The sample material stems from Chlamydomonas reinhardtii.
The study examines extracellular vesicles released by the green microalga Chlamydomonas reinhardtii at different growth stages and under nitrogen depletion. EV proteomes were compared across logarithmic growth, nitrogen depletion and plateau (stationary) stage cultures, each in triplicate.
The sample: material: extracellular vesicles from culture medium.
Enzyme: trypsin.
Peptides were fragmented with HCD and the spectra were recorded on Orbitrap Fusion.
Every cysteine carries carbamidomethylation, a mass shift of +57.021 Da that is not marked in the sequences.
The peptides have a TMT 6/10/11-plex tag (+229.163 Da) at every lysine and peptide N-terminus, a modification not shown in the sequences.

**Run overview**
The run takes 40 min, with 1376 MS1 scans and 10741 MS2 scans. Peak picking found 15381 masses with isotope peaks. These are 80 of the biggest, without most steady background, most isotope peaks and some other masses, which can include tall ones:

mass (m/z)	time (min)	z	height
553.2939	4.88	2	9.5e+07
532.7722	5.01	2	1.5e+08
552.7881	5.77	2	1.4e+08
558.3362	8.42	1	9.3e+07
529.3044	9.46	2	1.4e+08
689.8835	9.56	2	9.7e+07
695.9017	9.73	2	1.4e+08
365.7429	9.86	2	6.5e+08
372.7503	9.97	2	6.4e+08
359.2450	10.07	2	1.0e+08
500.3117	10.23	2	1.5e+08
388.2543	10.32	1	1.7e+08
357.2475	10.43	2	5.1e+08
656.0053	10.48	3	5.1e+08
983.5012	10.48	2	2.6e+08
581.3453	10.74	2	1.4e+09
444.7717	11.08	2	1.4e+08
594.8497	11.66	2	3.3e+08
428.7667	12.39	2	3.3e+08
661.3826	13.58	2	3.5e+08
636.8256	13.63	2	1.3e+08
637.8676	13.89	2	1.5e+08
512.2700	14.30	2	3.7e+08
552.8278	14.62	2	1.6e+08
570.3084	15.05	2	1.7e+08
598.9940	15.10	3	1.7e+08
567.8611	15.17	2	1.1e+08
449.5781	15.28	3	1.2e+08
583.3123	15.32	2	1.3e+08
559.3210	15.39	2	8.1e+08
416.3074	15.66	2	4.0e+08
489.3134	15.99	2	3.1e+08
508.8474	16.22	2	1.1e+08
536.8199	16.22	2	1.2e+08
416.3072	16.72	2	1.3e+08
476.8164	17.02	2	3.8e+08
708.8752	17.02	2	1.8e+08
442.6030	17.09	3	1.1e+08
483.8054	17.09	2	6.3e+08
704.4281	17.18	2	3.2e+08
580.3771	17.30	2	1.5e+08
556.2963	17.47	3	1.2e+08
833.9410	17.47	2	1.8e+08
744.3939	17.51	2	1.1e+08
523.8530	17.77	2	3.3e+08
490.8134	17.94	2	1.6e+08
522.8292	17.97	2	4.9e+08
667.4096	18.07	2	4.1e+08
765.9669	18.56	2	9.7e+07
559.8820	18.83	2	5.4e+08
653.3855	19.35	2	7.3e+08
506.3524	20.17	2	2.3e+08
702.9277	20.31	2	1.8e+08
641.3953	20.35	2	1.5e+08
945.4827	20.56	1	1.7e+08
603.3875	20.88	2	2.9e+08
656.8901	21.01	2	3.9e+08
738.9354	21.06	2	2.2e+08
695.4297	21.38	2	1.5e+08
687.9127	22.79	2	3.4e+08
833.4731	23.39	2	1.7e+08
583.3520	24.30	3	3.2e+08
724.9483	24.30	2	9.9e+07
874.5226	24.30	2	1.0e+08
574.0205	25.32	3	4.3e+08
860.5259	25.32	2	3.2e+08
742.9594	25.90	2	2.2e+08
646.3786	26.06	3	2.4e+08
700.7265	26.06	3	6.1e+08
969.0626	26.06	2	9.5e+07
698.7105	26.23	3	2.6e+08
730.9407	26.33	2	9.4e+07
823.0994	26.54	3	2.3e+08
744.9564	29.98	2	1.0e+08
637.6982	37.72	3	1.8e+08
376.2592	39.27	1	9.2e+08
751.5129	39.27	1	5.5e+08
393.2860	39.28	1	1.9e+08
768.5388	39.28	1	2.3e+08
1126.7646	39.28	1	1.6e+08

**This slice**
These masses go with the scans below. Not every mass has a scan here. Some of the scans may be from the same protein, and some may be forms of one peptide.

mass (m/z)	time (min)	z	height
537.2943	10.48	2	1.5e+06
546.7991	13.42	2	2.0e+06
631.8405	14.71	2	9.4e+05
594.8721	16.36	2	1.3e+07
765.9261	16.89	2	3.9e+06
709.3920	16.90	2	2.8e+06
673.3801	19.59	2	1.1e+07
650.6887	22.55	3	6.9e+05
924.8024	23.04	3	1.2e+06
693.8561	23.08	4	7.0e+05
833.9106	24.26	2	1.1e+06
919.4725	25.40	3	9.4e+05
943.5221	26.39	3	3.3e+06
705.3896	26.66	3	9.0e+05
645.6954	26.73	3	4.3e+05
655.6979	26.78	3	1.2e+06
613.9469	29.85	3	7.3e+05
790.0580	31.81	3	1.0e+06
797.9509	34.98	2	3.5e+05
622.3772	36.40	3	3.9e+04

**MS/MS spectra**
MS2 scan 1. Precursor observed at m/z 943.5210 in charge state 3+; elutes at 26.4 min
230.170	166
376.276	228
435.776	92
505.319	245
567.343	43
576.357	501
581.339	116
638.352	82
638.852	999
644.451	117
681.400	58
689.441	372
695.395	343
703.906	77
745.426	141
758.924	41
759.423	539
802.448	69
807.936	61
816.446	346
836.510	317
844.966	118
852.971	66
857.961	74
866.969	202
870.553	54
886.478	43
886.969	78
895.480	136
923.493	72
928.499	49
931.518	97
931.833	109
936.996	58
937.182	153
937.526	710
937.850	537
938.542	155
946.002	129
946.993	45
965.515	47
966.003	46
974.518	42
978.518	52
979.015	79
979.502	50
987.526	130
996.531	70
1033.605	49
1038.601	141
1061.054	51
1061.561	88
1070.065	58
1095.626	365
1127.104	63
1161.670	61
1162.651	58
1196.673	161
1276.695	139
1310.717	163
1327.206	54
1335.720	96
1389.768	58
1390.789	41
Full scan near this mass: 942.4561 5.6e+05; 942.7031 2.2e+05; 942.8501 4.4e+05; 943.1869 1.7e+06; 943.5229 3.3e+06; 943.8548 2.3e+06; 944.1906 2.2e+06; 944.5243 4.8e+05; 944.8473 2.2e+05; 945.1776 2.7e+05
Fragment ions:
* 376.276 = y1+ +K
* 505.319 = y2+ +E
* 576.357 = y3+ +A
* 689.441 = y4+ +L
* 836.510 = y5+ +F
* 1038.601 = y7+ +TT
* 1095.626 = y8+ +G
* 1196.673 = y9+ +T
* 1310.717 = y10+ +N
* 979.502 = y15++
* 644.451 = b2+ +GK
* 870.553 = b4+ +PE
* 435.776 = b4++
* 1033.605 = b5+ +Y
* 1161.670 = b6+ +Q
* 581.339 = b6++
* 1276.695 = b7+ +D
* 638.852 = b7++
* 1389.768 = b8+ +L
* 695.395 = b8++
* 759.423 = b9++ +Q
* 816.446 = b10++ +N
* 866.969 = b11++ +T
* 895.480 = b12++ +G
* 946.002 = b13++ +T
* 996.531 = b14++ +T
* 1070.065 = b15++ +F
* 807.936 = b10-NH3++
* 857.961 = b11-H2O++
* 886.478 = b12-H2O++
* 886.969 = b12-NH3++
* 936.996 = b13-H2O++
* 987.526 = b14-H2O++
* 1061.054 = b15-H2O++
* 937.182 = prec-H2O+++
* 230.170 = cleaved tag
* 1061.561 = b15-H2O++ isotope
Best hit: GKPEYQDLQNTGTTFLAEK picked at isotope +1
P(correct): 99%
Close rivals: none found

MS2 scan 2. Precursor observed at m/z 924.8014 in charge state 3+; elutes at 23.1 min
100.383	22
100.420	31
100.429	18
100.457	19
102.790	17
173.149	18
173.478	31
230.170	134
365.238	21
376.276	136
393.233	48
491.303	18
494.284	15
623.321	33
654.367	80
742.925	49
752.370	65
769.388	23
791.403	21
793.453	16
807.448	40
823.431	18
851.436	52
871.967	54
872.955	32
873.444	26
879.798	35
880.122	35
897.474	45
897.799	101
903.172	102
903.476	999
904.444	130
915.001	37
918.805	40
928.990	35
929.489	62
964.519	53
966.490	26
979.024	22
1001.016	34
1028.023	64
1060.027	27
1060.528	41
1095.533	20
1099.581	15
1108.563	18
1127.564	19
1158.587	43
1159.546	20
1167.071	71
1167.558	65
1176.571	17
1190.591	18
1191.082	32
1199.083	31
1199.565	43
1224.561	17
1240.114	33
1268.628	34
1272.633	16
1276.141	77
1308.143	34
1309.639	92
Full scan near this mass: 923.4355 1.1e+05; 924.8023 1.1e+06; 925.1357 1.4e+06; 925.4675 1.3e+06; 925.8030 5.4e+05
Fragment ions:
* 376.276 = y1+ +K
* 491.303 = y2+ +D
* 654.367 = y3+ +Y
* 769.388 = y4+ +D
* 1190.591 = y15++
* 393.233 = b1+ +Y
* 494.284 = b2+ +T
* 623.321 = b3+ +E
* 752.370 = b4+ +E
* 851.436 = b5+ +V
* 964.519 = b6+ +I
* 742.925 = b8++ +YK
* 807.448 = b9++ +E
* 871.967 = b10++ +E
* 928.990 = b11++ +N
* 1060.027 = b13++ +M(+15.99)D
* 1224.561 = y8-CH4SO+
* 1158.587 = y15-CH4SO++
* 365.238 = a1+
* 918.805 = prec-H2O+++
* 230.170 = cleaved tag
* 929.489 = b11++ isotope
* 1060.528 = b13++ isotope
Best hit: YTEEVIYKEENM(+15.99)DYDK
P(correct): 99%
Close rivals: none found

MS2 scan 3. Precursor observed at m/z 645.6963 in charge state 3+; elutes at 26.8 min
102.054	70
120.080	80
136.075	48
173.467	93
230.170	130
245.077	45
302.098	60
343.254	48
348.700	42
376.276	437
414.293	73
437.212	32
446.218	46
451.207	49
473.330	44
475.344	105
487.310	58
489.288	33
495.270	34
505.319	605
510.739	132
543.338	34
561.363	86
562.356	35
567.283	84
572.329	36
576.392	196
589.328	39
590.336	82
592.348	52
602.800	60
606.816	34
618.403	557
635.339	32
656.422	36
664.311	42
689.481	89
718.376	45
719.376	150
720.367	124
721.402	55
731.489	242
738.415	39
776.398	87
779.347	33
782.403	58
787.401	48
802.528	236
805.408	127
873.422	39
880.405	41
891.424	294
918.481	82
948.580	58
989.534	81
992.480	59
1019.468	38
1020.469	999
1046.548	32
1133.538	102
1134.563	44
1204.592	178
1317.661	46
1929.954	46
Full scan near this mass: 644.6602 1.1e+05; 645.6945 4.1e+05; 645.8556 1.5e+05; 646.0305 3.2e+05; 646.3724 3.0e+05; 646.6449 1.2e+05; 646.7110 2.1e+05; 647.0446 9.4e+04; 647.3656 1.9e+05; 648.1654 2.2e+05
Fragment ions:
* 376.276 = y1+ +K
* 505.319 = y2+ +E
* 618.403 = y3+ +L
* 731.489 = y4+ +L
* 802.528 = y5+ +A
* 489.288 = b3+ +ATS
* 590.336 = b4+ +T
* 719.376 = b5+ +E
* 776.398 = b6+ +G
* 891.424 = b7+ +D
* 1020.469 = b8+ +E
* 1204.592 = b10+ +IA
* 1317.661 = b11+ +L
* 487.310 = y2-H2O+
* 572.329 = b4-H2O+
* 873.422 = b7-H2O+
* 992.480 = a8+
* 245.077 = DE internal
* 302.098 = EGD internal
* 102.054 = imm. E
* 230.170 = cleaved tag
Best hit: ATSTEGDEIALLEK
P(correct): 99%
Close rivals: none found
Another precursor seems to contribute: GLASCSLAGTTLTVK (3+, m/z 646.38): y2+ 475.344, y3+ 576.392, y4+ 689.481, b5+ 718.376, b6+ 805.408, b8+ 989.534, b9+ 1046.548

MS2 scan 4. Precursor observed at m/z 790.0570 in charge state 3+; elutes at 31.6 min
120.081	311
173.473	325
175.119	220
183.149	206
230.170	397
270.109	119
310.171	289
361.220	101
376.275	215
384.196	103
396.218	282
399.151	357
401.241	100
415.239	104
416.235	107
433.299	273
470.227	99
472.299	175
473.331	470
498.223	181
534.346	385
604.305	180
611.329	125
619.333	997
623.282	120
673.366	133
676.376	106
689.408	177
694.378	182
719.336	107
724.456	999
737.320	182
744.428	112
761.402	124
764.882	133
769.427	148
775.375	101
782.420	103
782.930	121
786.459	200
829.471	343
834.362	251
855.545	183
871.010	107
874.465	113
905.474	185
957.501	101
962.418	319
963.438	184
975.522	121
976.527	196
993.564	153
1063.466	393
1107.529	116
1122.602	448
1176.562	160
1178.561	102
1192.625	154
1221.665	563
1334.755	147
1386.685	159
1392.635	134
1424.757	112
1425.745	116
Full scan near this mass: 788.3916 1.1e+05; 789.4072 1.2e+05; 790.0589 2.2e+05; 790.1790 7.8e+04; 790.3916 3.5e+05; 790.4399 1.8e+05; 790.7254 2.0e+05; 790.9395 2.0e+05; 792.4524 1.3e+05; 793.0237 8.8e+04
Fragment ions:
* 175.119 = y1+ +R
* 361.220 = y3+ +SV
* 604.305 = y5+ +QD
* 719.336 = y6+ +D
* 834.362 = y7+ +D
* 962.418 = y8+ +Q
* 1063.466 = y9+ +T
* 1176.562 = y10+ +L
* 1392.635 = y12+ +TD
* 472.299 = b2+ +EL
* 619.333 = b3+ +M(+15.99)
* 829.471 = b5+ +PL
* 976.527 = b6+ +F
* 1192.625 = b8+ +TD
* 120.081 = imm. F
* 230.170 = cleaved tag
Best hit: ELM(+15.99)PLFTDLTQDDQDSVR
P(correct): 99%
Close rivals: none found

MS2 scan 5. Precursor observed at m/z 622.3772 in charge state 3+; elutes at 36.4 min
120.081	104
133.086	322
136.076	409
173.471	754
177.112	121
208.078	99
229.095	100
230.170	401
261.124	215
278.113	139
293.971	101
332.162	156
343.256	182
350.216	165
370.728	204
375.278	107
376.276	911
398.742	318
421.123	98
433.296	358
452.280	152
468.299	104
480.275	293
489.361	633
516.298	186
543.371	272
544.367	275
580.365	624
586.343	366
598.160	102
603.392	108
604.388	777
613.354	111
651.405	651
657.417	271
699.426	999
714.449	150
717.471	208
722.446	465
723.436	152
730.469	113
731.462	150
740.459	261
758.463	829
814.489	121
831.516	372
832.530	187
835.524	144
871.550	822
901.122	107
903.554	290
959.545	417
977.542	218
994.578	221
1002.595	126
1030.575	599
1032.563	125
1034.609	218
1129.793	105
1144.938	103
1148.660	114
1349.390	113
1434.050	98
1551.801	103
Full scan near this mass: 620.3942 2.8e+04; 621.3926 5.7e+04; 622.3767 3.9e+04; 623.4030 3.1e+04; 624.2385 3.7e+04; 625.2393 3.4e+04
Fragment ions:
* 376.276 = y1+ +K
* 489.361 = y2+ +I
* 604.388 = y3+ +D
* 717.471 = y4+ +L
* 831.516 = y5+ +N
* 994.578 = y6+ +Y
* 543.371 = b3+ +SLL
* 657.417 = b4+ +N
* 758.463 = b5+ +T
* 871.550 = b6+ +L
* 1034.609 = b7+ +Y
* 1148.660 = b8+ +N
* 814.489 = y5-NH3+
* 740.459 = b5-H2O+
* 730.469 = a5+
* 136.076 = imm. Y
* 230.170 = cleaved tag
Best hit: SLLNTLYNLDIK
P(correct): 98%
Close rivals: none found

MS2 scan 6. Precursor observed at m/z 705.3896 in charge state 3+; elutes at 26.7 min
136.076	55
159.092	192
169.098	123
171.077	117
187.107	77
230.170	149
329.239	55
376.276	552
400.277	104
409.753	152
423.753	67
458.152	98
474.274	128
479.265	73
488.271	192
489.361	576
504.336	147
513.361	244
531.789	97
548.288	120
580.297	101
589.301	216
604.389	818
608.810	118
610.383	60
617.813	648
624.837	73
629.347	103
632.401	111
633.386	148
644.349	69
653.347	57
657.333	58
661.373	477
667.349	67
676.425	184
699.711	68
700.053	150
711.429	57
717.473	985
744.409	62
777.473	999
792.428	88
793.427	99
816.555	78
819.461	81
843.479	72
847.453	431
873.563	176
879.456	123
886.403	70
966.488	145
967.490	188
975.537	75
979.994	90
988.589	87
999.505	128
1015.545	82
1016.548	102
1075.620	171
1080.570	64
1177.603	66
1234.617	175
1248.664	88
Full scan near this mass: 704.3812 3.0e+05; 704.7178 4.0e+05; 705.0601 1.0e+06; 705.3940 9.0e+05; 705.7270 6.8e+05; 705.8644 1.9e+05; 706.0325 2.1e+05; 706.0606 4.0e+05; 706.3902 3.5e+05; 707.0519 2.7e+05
Fragment ions:
* 376.276 = y1+ +K
* 489.361 = y2+ +L
* 604.389 = y3+ +D
* 717.473 = y4+ +L
* 873.563 = y6+ +GV
* 988.589 = y7+ +D
* 1075.620 = y8+ +S
* 329.239 = b1+ +V
* 400.277 = b2+ +A
* 513.361 = b3+ +L
* 676.425 = b4+ +Y
* 975.537 = b7-CH4SO+
* 1177.603 = b9-CH4SO+
* 1234.617 = b10-CH4SO+
* 699.711 = prec-NH3+++
* 136.076 = imm. Y
* 230.170 = cleaved tag
Best hit: VALYM(+15.99)SESDGVLDLK
P(correct): 99%
Close rivals: none found

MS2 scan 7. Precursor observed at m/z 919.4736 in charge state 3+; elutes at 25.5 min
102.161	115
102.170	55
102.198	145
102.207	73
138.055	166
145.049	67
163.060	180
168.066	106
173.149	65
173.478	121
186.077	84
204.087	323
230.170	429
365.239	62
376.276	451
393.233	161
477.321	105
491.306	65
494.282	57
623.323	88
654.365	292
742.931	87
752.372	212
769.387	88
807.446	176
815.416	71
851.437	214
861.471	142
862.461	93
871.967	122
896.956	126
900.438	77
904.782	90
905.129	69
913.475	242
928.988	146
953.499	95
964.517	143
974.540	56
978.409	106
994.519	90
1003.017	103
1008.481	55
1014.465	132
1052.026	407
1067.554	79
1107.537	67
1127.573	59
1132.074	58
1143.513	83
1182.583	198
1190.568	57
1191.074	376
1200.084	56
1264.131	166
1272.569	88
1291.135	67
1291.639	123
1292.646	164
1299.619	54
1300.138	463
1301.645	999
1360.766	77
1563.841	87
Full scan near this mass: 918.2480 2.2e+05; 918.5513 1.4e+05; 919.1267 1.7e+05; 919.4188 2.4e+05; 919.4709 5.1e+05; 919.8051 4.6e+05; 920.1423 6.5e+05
Compared with scan 2, this peptide measures about 15.98 Da lighter. Recurring here: scan 2's b8++, b9++, b10++, b11++, y1+, y2+, y3+ and y4+. Shifted by that mass, divided by the ion's charge: that scan's b13++ to 1052.026, y15++ to 1182.583.
Fragment ions:
* 376.276 = y1+ +K
* 491.306 = y2+ +D
* 654.365 = y3+ +Y
* 769.387 = y4+ +D
* 900.438 = y5+ +M
* 1014.465 = y6+ +N
* 1143.513 = y7+ +E
* 1272.569 = y8+ +E
* 815.416 = y9++ +K
* 896.956 = y10++ +Y
* 953.499 = y11++ +I
* 1003.017 = y12++ +V
* 1067.554 = y13++ +E
* 1132.074 = y14++ +E
* 1182.583 = y15++ +T
* 393.233 = b1+ +Y
* 494.282 = b2+ +T
* 623.323 = b3+ +E
* 752.372 = b4+ +E
* 851.437 = b5+ +V
* 964.517 = b6+ +I
* 1127.573 = b7+ +Y
* 742.931 = b8++ +K
* 807.446 = b9++ +E
* 871.967 = b10++ +E
* 928.988 = b11++ +N
* 994.519 = b12++ +M
* 1052.026 = b13++ +D
* 1191.074 = b15++ +YD
* 365.239 = a1+
* 913.475 = prec-H2O+++
* 230.170 = cleaved tag
Best hit: YTEEVIYKEENMDYDK
P(correct): 99%
Close rivals: none found

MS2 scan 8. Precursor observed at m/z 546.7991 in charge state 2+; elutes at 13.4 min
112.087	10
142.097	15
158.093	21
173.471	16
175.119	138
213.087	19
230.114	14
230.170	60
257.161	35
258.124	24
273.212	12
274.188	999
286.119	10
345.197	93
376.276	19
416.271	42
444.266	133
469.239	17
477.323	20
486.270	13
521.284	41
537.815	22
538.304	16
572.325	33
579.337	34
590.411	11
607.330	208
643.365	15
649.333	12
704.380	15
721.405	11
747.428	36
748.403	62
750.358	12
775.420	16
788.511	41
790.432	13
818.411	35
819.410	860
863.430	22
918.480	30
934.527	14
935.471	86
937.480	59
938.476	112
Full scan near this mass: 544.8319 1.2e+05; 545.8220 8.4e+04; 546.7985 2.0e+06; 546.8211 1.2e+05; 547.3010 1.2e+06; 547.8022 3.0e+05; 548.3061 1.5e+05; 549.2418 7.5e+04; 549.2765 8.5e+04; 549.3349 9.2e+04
Fragment ions:
* 175.119 = y1+ +R
* 274.188 = y2+ +V
* 486.270 = y4+ +PD
* 649.333 = y5+ +Y
* 748.403 = y6+ +V
* 345.197 = b1+ +D
* 444.266 = b2+ +V
* 607.330 = b3+ +Y
* 704.380 = b4+ +P
* 819.410 = b5+ +D
* 918.480 = b6+ +V
* 158.093 = y1-NH3+
* 257.161 = y2-NH3+
* 469.239 = y4-NH3+
* 416.271 = a2+
* 579.337 = a3+
* 213.087 = PD internal
* 112.087 = imm. R-NH3
* 230.170 = cleaved tag
Best hit: DVYPDVR
P(correct): 99%
Close rivals: none found

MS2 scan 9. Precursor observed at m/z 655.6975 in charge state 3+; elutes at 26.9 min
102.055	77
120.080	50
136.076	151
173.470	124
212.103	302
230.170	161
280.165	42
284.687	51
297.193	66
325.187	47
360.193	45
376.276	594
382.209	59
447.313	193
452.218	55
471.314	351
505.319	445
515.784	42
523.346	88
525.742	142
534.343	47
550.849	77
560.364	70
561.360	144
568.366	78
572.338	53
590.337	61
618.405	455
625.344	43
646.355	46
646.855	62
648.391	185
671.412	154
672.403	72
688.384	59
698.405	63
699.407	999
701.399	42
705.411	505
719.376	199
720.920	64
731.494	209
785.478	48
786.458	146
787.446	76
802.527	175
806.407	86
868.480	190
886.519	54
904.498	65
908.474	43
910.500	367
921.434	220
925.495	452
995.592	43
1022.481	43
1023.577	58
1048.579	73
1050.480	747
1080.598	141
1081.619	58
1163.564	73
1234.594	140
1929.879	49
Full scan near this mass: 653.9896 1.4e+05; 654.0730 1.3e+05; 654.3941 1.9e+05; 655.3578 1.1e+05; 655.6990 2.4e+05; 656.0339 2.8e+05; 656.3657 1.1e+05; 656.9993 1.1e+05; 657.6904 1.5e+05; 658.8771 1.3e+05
Fragment ions:
* 376.276 = y1+ +K
* 505.319 = y2+ +E
* 618.405 = y3+ +L
* 731.494 = y4+ +L
* 802.527 = y5+ +A
* 688.384 = y10++
* 590.337 = b4+
* 719.376 = b5+ +E
* 806.407 = b6+ +S
* 921.434 = b7+ +D
* 1050.480 = b8+ +E
* 1163.564 = b9+ +I
* 1234.594 = b10+ +A
* 1022.481 = a8+
* 102.055 = imm. E
* 230.170 = cleaved tag
Best hit: ATSTESDEIALLEK
P(correct): 99%
Close rivals: none found

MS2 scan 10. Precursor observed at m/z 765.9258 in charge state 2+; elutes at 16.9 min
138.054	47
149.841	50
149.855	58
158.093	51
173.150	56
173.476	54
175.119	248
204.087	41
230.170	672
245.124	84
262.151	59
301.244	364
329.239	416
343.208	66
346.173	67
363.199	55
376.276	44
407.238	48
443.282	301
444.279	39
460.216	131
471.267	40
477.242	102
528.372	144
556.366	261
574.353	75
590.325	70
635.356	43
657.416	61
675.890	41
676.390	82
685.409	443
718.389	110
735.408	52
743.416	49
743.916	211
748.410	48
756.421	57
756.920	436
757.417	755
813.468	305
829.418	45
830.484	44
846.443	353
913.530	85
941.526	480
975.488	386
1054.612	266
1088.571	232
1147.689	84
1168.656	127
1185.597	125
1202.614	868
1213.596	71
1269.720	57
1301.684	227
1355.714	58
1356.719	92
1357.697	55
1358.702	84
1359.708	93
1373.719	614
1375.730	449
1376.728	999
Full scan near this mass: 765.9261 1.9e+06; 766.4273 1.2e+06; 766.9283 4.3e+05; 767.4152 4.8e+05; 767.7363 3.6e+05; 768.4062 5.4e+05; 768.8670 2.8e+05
Fragment ions:
* 175.119 = y1+ +R
* 262.151 = y2+ +S
* 363.199 = y3+ +T
* 477.242 = y4+ +N
* 590.325 = y5+ +I
* 718.389 = y6+ +Q
* 846.443 = y7+ +Q
* 975.488 = y8+ +E
* 1088.571 = y9+ +I
* 1202.614 = y10+ +N
* 329.239 = b1+ +V
* 443.282 = b2+ +N
* 556.366 = b3+ +I
* 685.409 = b4+ +E
* 813.468 = b5+ +Q
* 941.526 = b6+ +Q
* 1054.612 = b7+ +I
* 1168.656 = b8+ +N
* 158.093 = y1-NH3+
* 245.124 = y2-NH3+
* 346.173 = y3-NH3+
* 460.216 = y4-NH3+
* 829.418 = y7-NH3+
* 1185.597 = y10-NH3+
* 301.244 = a1+
* 528.372 = a3+
* 657.416 = a4+
* 913.530 = a6+
* 756.920 = prec-H2O++
* 757.417 = prec-NH3++
* 230.170 = cleaved tag
Best hit: VNIEQQINTSR
P(correct): 99%
Close rivals: none found

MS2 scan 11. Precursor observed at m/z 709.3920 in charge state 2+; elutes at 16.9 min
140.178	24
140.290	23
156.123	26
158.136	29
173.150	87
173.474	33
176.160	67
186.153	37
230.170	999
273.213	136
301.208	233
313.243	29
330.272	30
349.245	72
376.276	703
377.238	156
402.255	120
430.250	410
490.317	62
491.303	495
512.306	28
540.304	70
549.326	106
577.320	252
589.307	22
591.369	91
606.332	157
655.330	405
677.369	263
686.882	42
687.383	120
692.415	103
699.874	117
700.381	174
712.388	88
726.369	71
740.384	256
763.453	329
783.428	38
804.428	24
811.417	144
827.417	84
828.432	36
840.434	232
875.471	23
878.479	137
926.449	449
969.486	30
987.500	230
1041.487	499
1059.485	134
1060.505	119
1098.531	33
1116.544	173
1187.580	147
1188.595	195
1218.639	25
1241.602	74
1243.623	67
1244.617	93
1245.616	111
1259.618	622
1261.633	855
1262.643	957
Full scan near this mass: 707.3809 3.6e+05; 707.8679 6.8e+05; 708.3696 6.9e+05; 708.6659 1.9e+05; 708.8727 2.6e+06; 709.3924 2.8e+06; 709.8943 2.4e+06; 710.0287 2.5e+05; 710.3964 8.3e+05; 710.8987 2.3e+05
Fragment ions:
* 376.276 = y1+ +K
* 490.317 = y2+ +N
* 591.369 = y3+ +T
* 692.415 = y4+ +T
* 763.453 = y5+ +A
* 878.479 = y6+ +D
* 377.238 = b1+ +F
* 540.304 = b2+ +Y
* 655.330 = b3+ +D
* 726.369 = b4+ +A
* 827.417 = b5+ +T
* 349.245 = a1+
* 512.306 = a2+
* 700.381 = prec-H2O++
* 230.170 = cleaved tag
Best hit: FYDATTNK
P(correct): 99%
Close rivals: none found

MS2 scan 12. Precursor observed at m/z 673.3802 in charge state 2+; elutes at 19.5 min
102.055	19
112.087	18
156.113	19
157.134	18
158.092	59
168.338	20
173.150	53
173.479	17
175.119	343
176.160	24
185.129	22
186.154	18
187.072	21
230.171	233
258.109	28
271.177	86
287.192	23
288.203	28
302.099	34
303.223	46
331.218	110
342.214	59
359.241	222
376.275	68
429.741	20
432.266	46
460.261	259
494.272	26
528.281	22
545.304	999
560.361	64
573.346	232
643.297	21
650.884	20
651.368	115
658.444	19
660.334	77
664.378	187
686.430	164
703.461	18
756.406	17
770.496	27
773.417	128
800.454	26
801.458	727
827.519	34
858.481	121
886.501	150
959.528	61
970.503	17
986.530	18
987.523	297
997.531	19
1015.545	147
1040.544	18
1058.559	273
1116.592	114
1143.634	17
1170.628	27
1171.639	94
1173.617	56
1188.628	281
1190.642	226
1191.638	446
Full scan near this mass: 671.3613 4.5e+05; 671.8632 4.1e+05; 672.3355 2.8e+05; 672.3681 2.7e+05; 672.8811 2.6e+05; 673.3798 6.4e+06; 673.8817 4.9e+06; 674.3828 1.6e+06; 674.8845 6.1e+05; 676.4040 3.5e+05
Fragment ions:
* 175.119 = y1+ +R
* 288.203 = y2+ +L
* 359.241 = y3+ +A
* 545.304 = y5+ +GE
* 660.334 = y6+ +D
* 773.417 = y7+ +I
* 886.501 = y8+ +I
* 1015.545 = y9+ +E
* 331.218 = b1+ +T
* 460.261 = b2+ +E
* 573.346 = b3+ +I
* 686.430 = b4+ +I
* 801.458 = b5+ +D
* 858.481 = b6+ +G
* 987.523 = b7+ +E
* 1058.559 = b8+ +A
* 1171.639 = b9+ +L
* 158.092 = y1-NH3+
* 271.177 = y2-NH3+
* 342.214 = y3-NH3+
* 528.281 = y5-NH3+
* 997.531 = y9-H2O+
* 1040.544 = b8-H2O+
* 303.223 = a1+
* 432.266 = a2+
* 959.528 = a7+
* 664.378 = prec-H2O++
* 157.134 = AL-CO internal
* 185.129 = AL internal
* 187.072 = GE internal
* 258.109 = GEA internal
* 302.099 = DGE internal
* 102.055 = imm. E
* 112.087 = imm. R-NH3
* 230.171 = cleaved tag
Best hit: TEIIDGEALR
P(correct): 99%
Close rivals: none found

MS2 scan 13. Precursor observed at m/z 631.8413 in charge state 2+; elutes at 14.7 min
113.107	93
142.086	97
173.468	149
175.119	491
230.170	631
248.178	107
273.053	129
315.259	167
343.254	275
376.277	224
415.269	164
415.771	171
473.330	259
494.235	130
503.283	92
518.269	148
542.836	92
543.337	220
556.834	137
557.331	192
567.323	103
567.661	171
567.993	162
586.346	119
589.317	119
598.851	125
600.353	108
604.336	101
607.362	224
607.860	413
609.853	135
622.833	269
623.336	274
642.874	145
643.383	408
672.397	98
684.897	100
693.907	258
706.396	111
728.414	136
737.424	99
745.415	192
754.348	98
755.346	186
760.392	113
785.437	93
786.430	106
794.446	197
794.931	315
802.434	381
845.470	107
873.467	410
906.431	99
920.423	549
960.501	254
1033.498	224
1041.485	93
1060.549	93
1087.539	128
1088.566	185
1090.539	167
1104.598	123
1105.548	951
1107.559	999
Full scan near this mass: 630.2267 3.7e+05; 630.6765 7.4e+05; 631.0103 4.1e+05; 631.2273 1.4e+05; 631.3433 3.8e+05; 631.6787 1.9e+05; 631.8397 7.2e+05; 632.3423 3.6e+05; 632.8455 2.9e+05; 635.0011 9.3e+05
Fragment ions:
* 175.119 = y1+ +R
* 518.269 = y5+
* 760.392 = y7+ +EL
* 920.423 = y8+ +C
* 343.254 = b1+ +L
* 503.283 = b2+ +C
* 745.415 = b4+ +EL
* 802.434 = b5+ +G
* 873.467 = b6+ +A
* 960.501 = b7+ +S
* 1088.566 = b8+ +Q
* 315.259 = a1+
* 604.336 = a3+
* 845.470 = a6+
* 622.833 = prec-H2O++
* 230.170 = cleaved tag
* 623.336 = prec-H2O++ isotope
Best hit: LCELGASQR
P(correct): 99%
Close rivals: none found

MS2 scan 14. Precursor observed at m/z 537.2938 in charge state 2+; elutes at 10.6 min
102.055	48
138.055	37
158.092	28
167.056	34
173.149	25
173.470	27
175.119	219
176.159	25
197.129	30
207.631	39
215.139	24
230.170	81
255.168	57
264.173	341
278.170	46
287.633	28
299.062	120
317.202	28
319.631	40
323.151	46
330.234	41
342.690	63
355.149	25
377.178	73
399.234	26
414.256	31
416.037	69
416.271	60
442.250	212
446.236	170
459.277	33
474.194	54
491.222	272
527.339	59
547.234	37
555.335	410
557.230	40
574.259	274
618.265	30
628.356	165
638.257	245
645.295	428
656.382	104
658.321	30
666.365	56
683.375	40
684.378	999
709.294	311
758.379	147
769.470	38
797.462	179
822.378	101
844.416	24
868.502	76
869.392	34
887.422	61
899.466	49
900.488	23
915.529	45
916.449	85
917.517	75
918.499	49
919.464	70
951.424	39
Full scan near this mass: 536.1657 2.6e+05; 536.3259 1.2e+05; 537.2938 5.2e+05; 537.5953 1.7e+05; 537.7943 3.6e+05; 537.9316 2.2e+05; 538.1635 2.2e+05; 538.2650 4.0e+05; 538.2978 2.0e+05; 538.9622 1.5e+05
Fragment ions:
* 175.119 = y1+ +R
* 446.236 = y4+ +VGD
* 658.321 = y6+ +PD
* 317.202 = b1+ +S
* 416.271 = b2+ +V
* 628.356 = b4+ +PD
* 899.466 = b7+ +VGD
* 158.092 = y1-NH3+
* 230.170 = cleaved tag
Best hit: SVPDVGDR
P(correct): 85%
Close rivals: none found

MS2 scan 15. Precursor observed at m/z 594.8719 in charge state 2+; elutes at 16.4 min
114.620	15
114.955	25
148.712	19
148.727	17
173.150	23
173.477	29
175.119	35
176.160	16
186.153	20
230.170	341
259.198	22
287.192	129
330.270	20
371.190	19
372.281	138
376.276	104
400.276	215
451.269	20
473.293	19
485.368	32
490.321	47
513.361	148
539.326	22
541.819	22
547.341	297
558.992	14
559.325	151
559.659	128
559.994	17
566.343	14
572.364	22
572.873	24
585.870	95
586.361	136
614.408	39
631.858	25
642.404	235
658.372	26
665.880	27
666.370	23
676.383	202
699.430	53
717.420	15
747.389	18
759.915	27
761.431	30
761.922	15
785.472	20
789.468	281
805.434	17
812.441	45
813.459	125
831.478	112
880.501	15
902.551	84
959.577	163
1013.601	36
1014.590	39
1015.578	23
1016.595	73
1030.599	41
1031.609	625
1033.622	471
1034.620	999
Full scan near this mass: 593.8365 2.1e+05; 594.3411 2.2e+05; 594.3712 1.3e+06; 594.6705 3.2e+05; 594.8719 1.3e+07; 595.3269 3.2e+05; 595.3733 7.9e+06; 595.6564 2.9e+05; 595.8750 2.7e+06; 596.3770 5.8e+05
Fragment ions:
* 376.276 = y1+ +K
* 490.321 = y2+ +N
* 547.341 = y3+ +G
* 676.383 = y4+ +E
* 789.468 = y5+ +L
* 902.551 = y6+ +I
* 287.192 = b1+ +G
* 400.276 = b2+ +I
* 513.361 = b3+ +L
* 642.404 = b4+ +E
* 699.430 = b5+ +G
* 473.293 = y2-NH3+
* 658.372 = y4-H2O+
* 259.198 = a1+
* 372.281 = a2+
* 485.368 = a3+
* 614.408 = a4+
* 585.870 = prec-H2O++
* 586.361 = prec-NH3++
* 230.170 = cleaved tag
Best hit: GILEGNK
P(correct): 99%
Close rivals: none found

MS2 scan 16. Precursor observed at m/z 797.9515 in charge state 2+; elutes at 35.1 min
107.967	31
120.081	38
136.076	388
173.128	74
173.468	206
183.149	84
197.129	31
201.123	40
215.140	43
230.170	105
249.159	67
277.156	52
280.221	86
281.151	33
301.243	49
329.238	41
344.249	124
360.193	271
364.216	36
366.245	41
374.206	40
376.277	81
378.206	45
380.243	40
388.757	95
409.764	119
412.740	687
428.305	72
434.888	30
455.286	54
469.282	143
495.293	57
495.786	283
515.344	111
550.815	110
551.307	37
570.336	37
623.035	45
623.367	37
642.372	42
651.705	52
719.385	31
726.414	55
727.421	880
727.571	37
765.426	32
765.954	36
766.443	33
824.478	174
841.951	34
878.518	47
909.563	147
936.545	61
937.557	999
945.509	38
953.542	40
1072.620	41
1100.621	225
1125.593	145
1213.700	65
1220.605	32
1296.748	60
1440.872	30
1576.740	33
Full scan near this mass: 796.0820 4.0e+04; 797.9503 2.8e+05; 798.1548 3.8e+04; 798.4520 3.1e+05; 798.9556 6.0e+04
Fragment ions:
* 281.151 = y2+ +VY
* 329.238 = b1+ +V
* 428.305 = b2+ +V
* 515.344 = b3+ +S
* 727.421 = b5+ +PD
* 824.478 = b6+ +P
* 937.557 = b7+ +I
* 1100.621 = b8+ +Y
* 1213.700 = b9+ +L
* 1296.748 = b10-H2O+
* 301.243 = a1+
* 909.563 = a7+
* 1072.620 = a8+
* 173.128 = TV-CO internal
* 197.129 = LT-H2O internal
* 201.123 = TV internal
* 215.140 = LT internal
* 249.159 = IY-CO internal
* 277.156 = IY internal
* 374.206 = PIY internal
* 136.076 = imm. Y
* 230.170 = cleaved tag
Best hit: VVSPDPIYLTVY
P(correct): 99%
Close rivals: none found

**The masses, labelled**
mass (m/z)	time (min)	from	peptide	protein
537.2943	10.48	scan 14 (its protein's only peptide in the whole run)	SVPDVGDR	Phosphoserine aminotransferase (A8IH03) (rests on one peptide)
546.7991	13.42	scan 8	DVYPDVR	Phosphatase PP2A regulatory subunit A/Splicing factor 3B subunit 1-like HEAT repeat domain-containing protein (A0A2K3D8G0)
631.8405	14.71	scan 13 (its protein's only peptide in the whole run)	LCELGASQR	Uncharacterized protein (A0A2K3CYA2) (rests on one peptide)
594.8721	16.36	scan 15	GILEGNK	Phosphoglycerate dehydrogenase (A0A2K3DKU5)
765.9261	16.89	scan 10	VNIEQQINTSR	Phosphoglycerate dehydrogenase (A0A2K3DKU5)
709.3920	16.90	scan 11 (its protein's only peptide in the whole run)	FYDATTNK	Uncharacterized protein (A0A2K3DQT5) (rests on one peptide)
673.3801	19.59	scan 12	TEIIDGEALR	a variant or close relative of Phosphoglycerate dehydrogenase (A0A2K3DKU5)
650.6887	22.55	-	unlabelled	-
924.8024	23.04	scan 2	YTEEVIYKEENM(+15.99)DYDK	Phosphoglycerate dehydrogenase (A0A2K3DKU5)
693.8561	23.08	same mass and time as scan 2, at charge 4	YTEEVIYKEENM(+15.99)DYDK	Phosphoglycerate dehydrogenase (A0A2K3DKU5)
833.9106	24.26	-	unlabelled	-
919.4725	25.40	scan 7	YTEEVIYKEENMDYDK	Phosphoglycerate dehydrogenase (A0A2K3DKU5)
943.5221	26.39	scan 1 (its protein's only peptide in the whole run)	GKPEYQDLQNTGTTFLAEK picked at isotope +1	Dynamin-related GTPase (A0A2K3DS62) (rests on one peptide)
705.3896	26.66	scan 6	VALYM(+15.99)SESDGVLDLK	Flagellar associated protein (A0A2K3E0C1)
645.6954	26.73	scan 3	ATSTEGDEIALLEK	Phosphoglycerate dehydrogenase (A0A2K3DKU5)
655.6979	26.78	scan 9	ATSTESDEIALLEK	a variant or close relative of Phosphoglycerate dehydrogenase (A0A2K3DKU5)
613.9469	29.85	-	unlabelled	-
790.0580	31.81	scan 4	ELM(+15.99)PLFTDLTQDDQDSVR	Phosphatase PP2A regulatory subunit A/Splicing factor 3B subunit 1-like HEAT repeat domain-containing protein (A0A2K3D8G0)
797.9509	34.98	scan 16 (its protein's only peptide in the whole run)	VVSPDPIYLTVY	Dynamin-related GTPase (A0A2K3DS62) (rests on one peptide)
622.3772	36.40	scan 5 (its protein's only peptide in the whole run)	SLLNTLYNLDIK	Alpha-1,4 glucan phosphorylase (A8IYK1) (rests on one peptide)

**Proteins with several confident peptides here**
- Scans 1 and 16: 2 peptides of Dynamin-related GTPase (CHLRE_05g245950v5, A0A2K3DS62). These scans cover residues 123-134 and 270-288 of its 628 residues.
- Scans 2, 3, 7, 9, 10, 12 and 15: 6 peptides of Phosphoglycerate dehydrogenase (CHLRE_07g344550v5, A0A2K3DKU5) or of its close relatives.
- Scans 4 and 8: 2 peptides of Phosphatase PP2A regulatory subunit A/Splicing factor 3B subunit 1-like HEAT repeat domain-containing protein (CHLRE_11g477300v5, A0A2K3D8G0). These scans cover residues 201-218 and 368-374 of its 585 residues.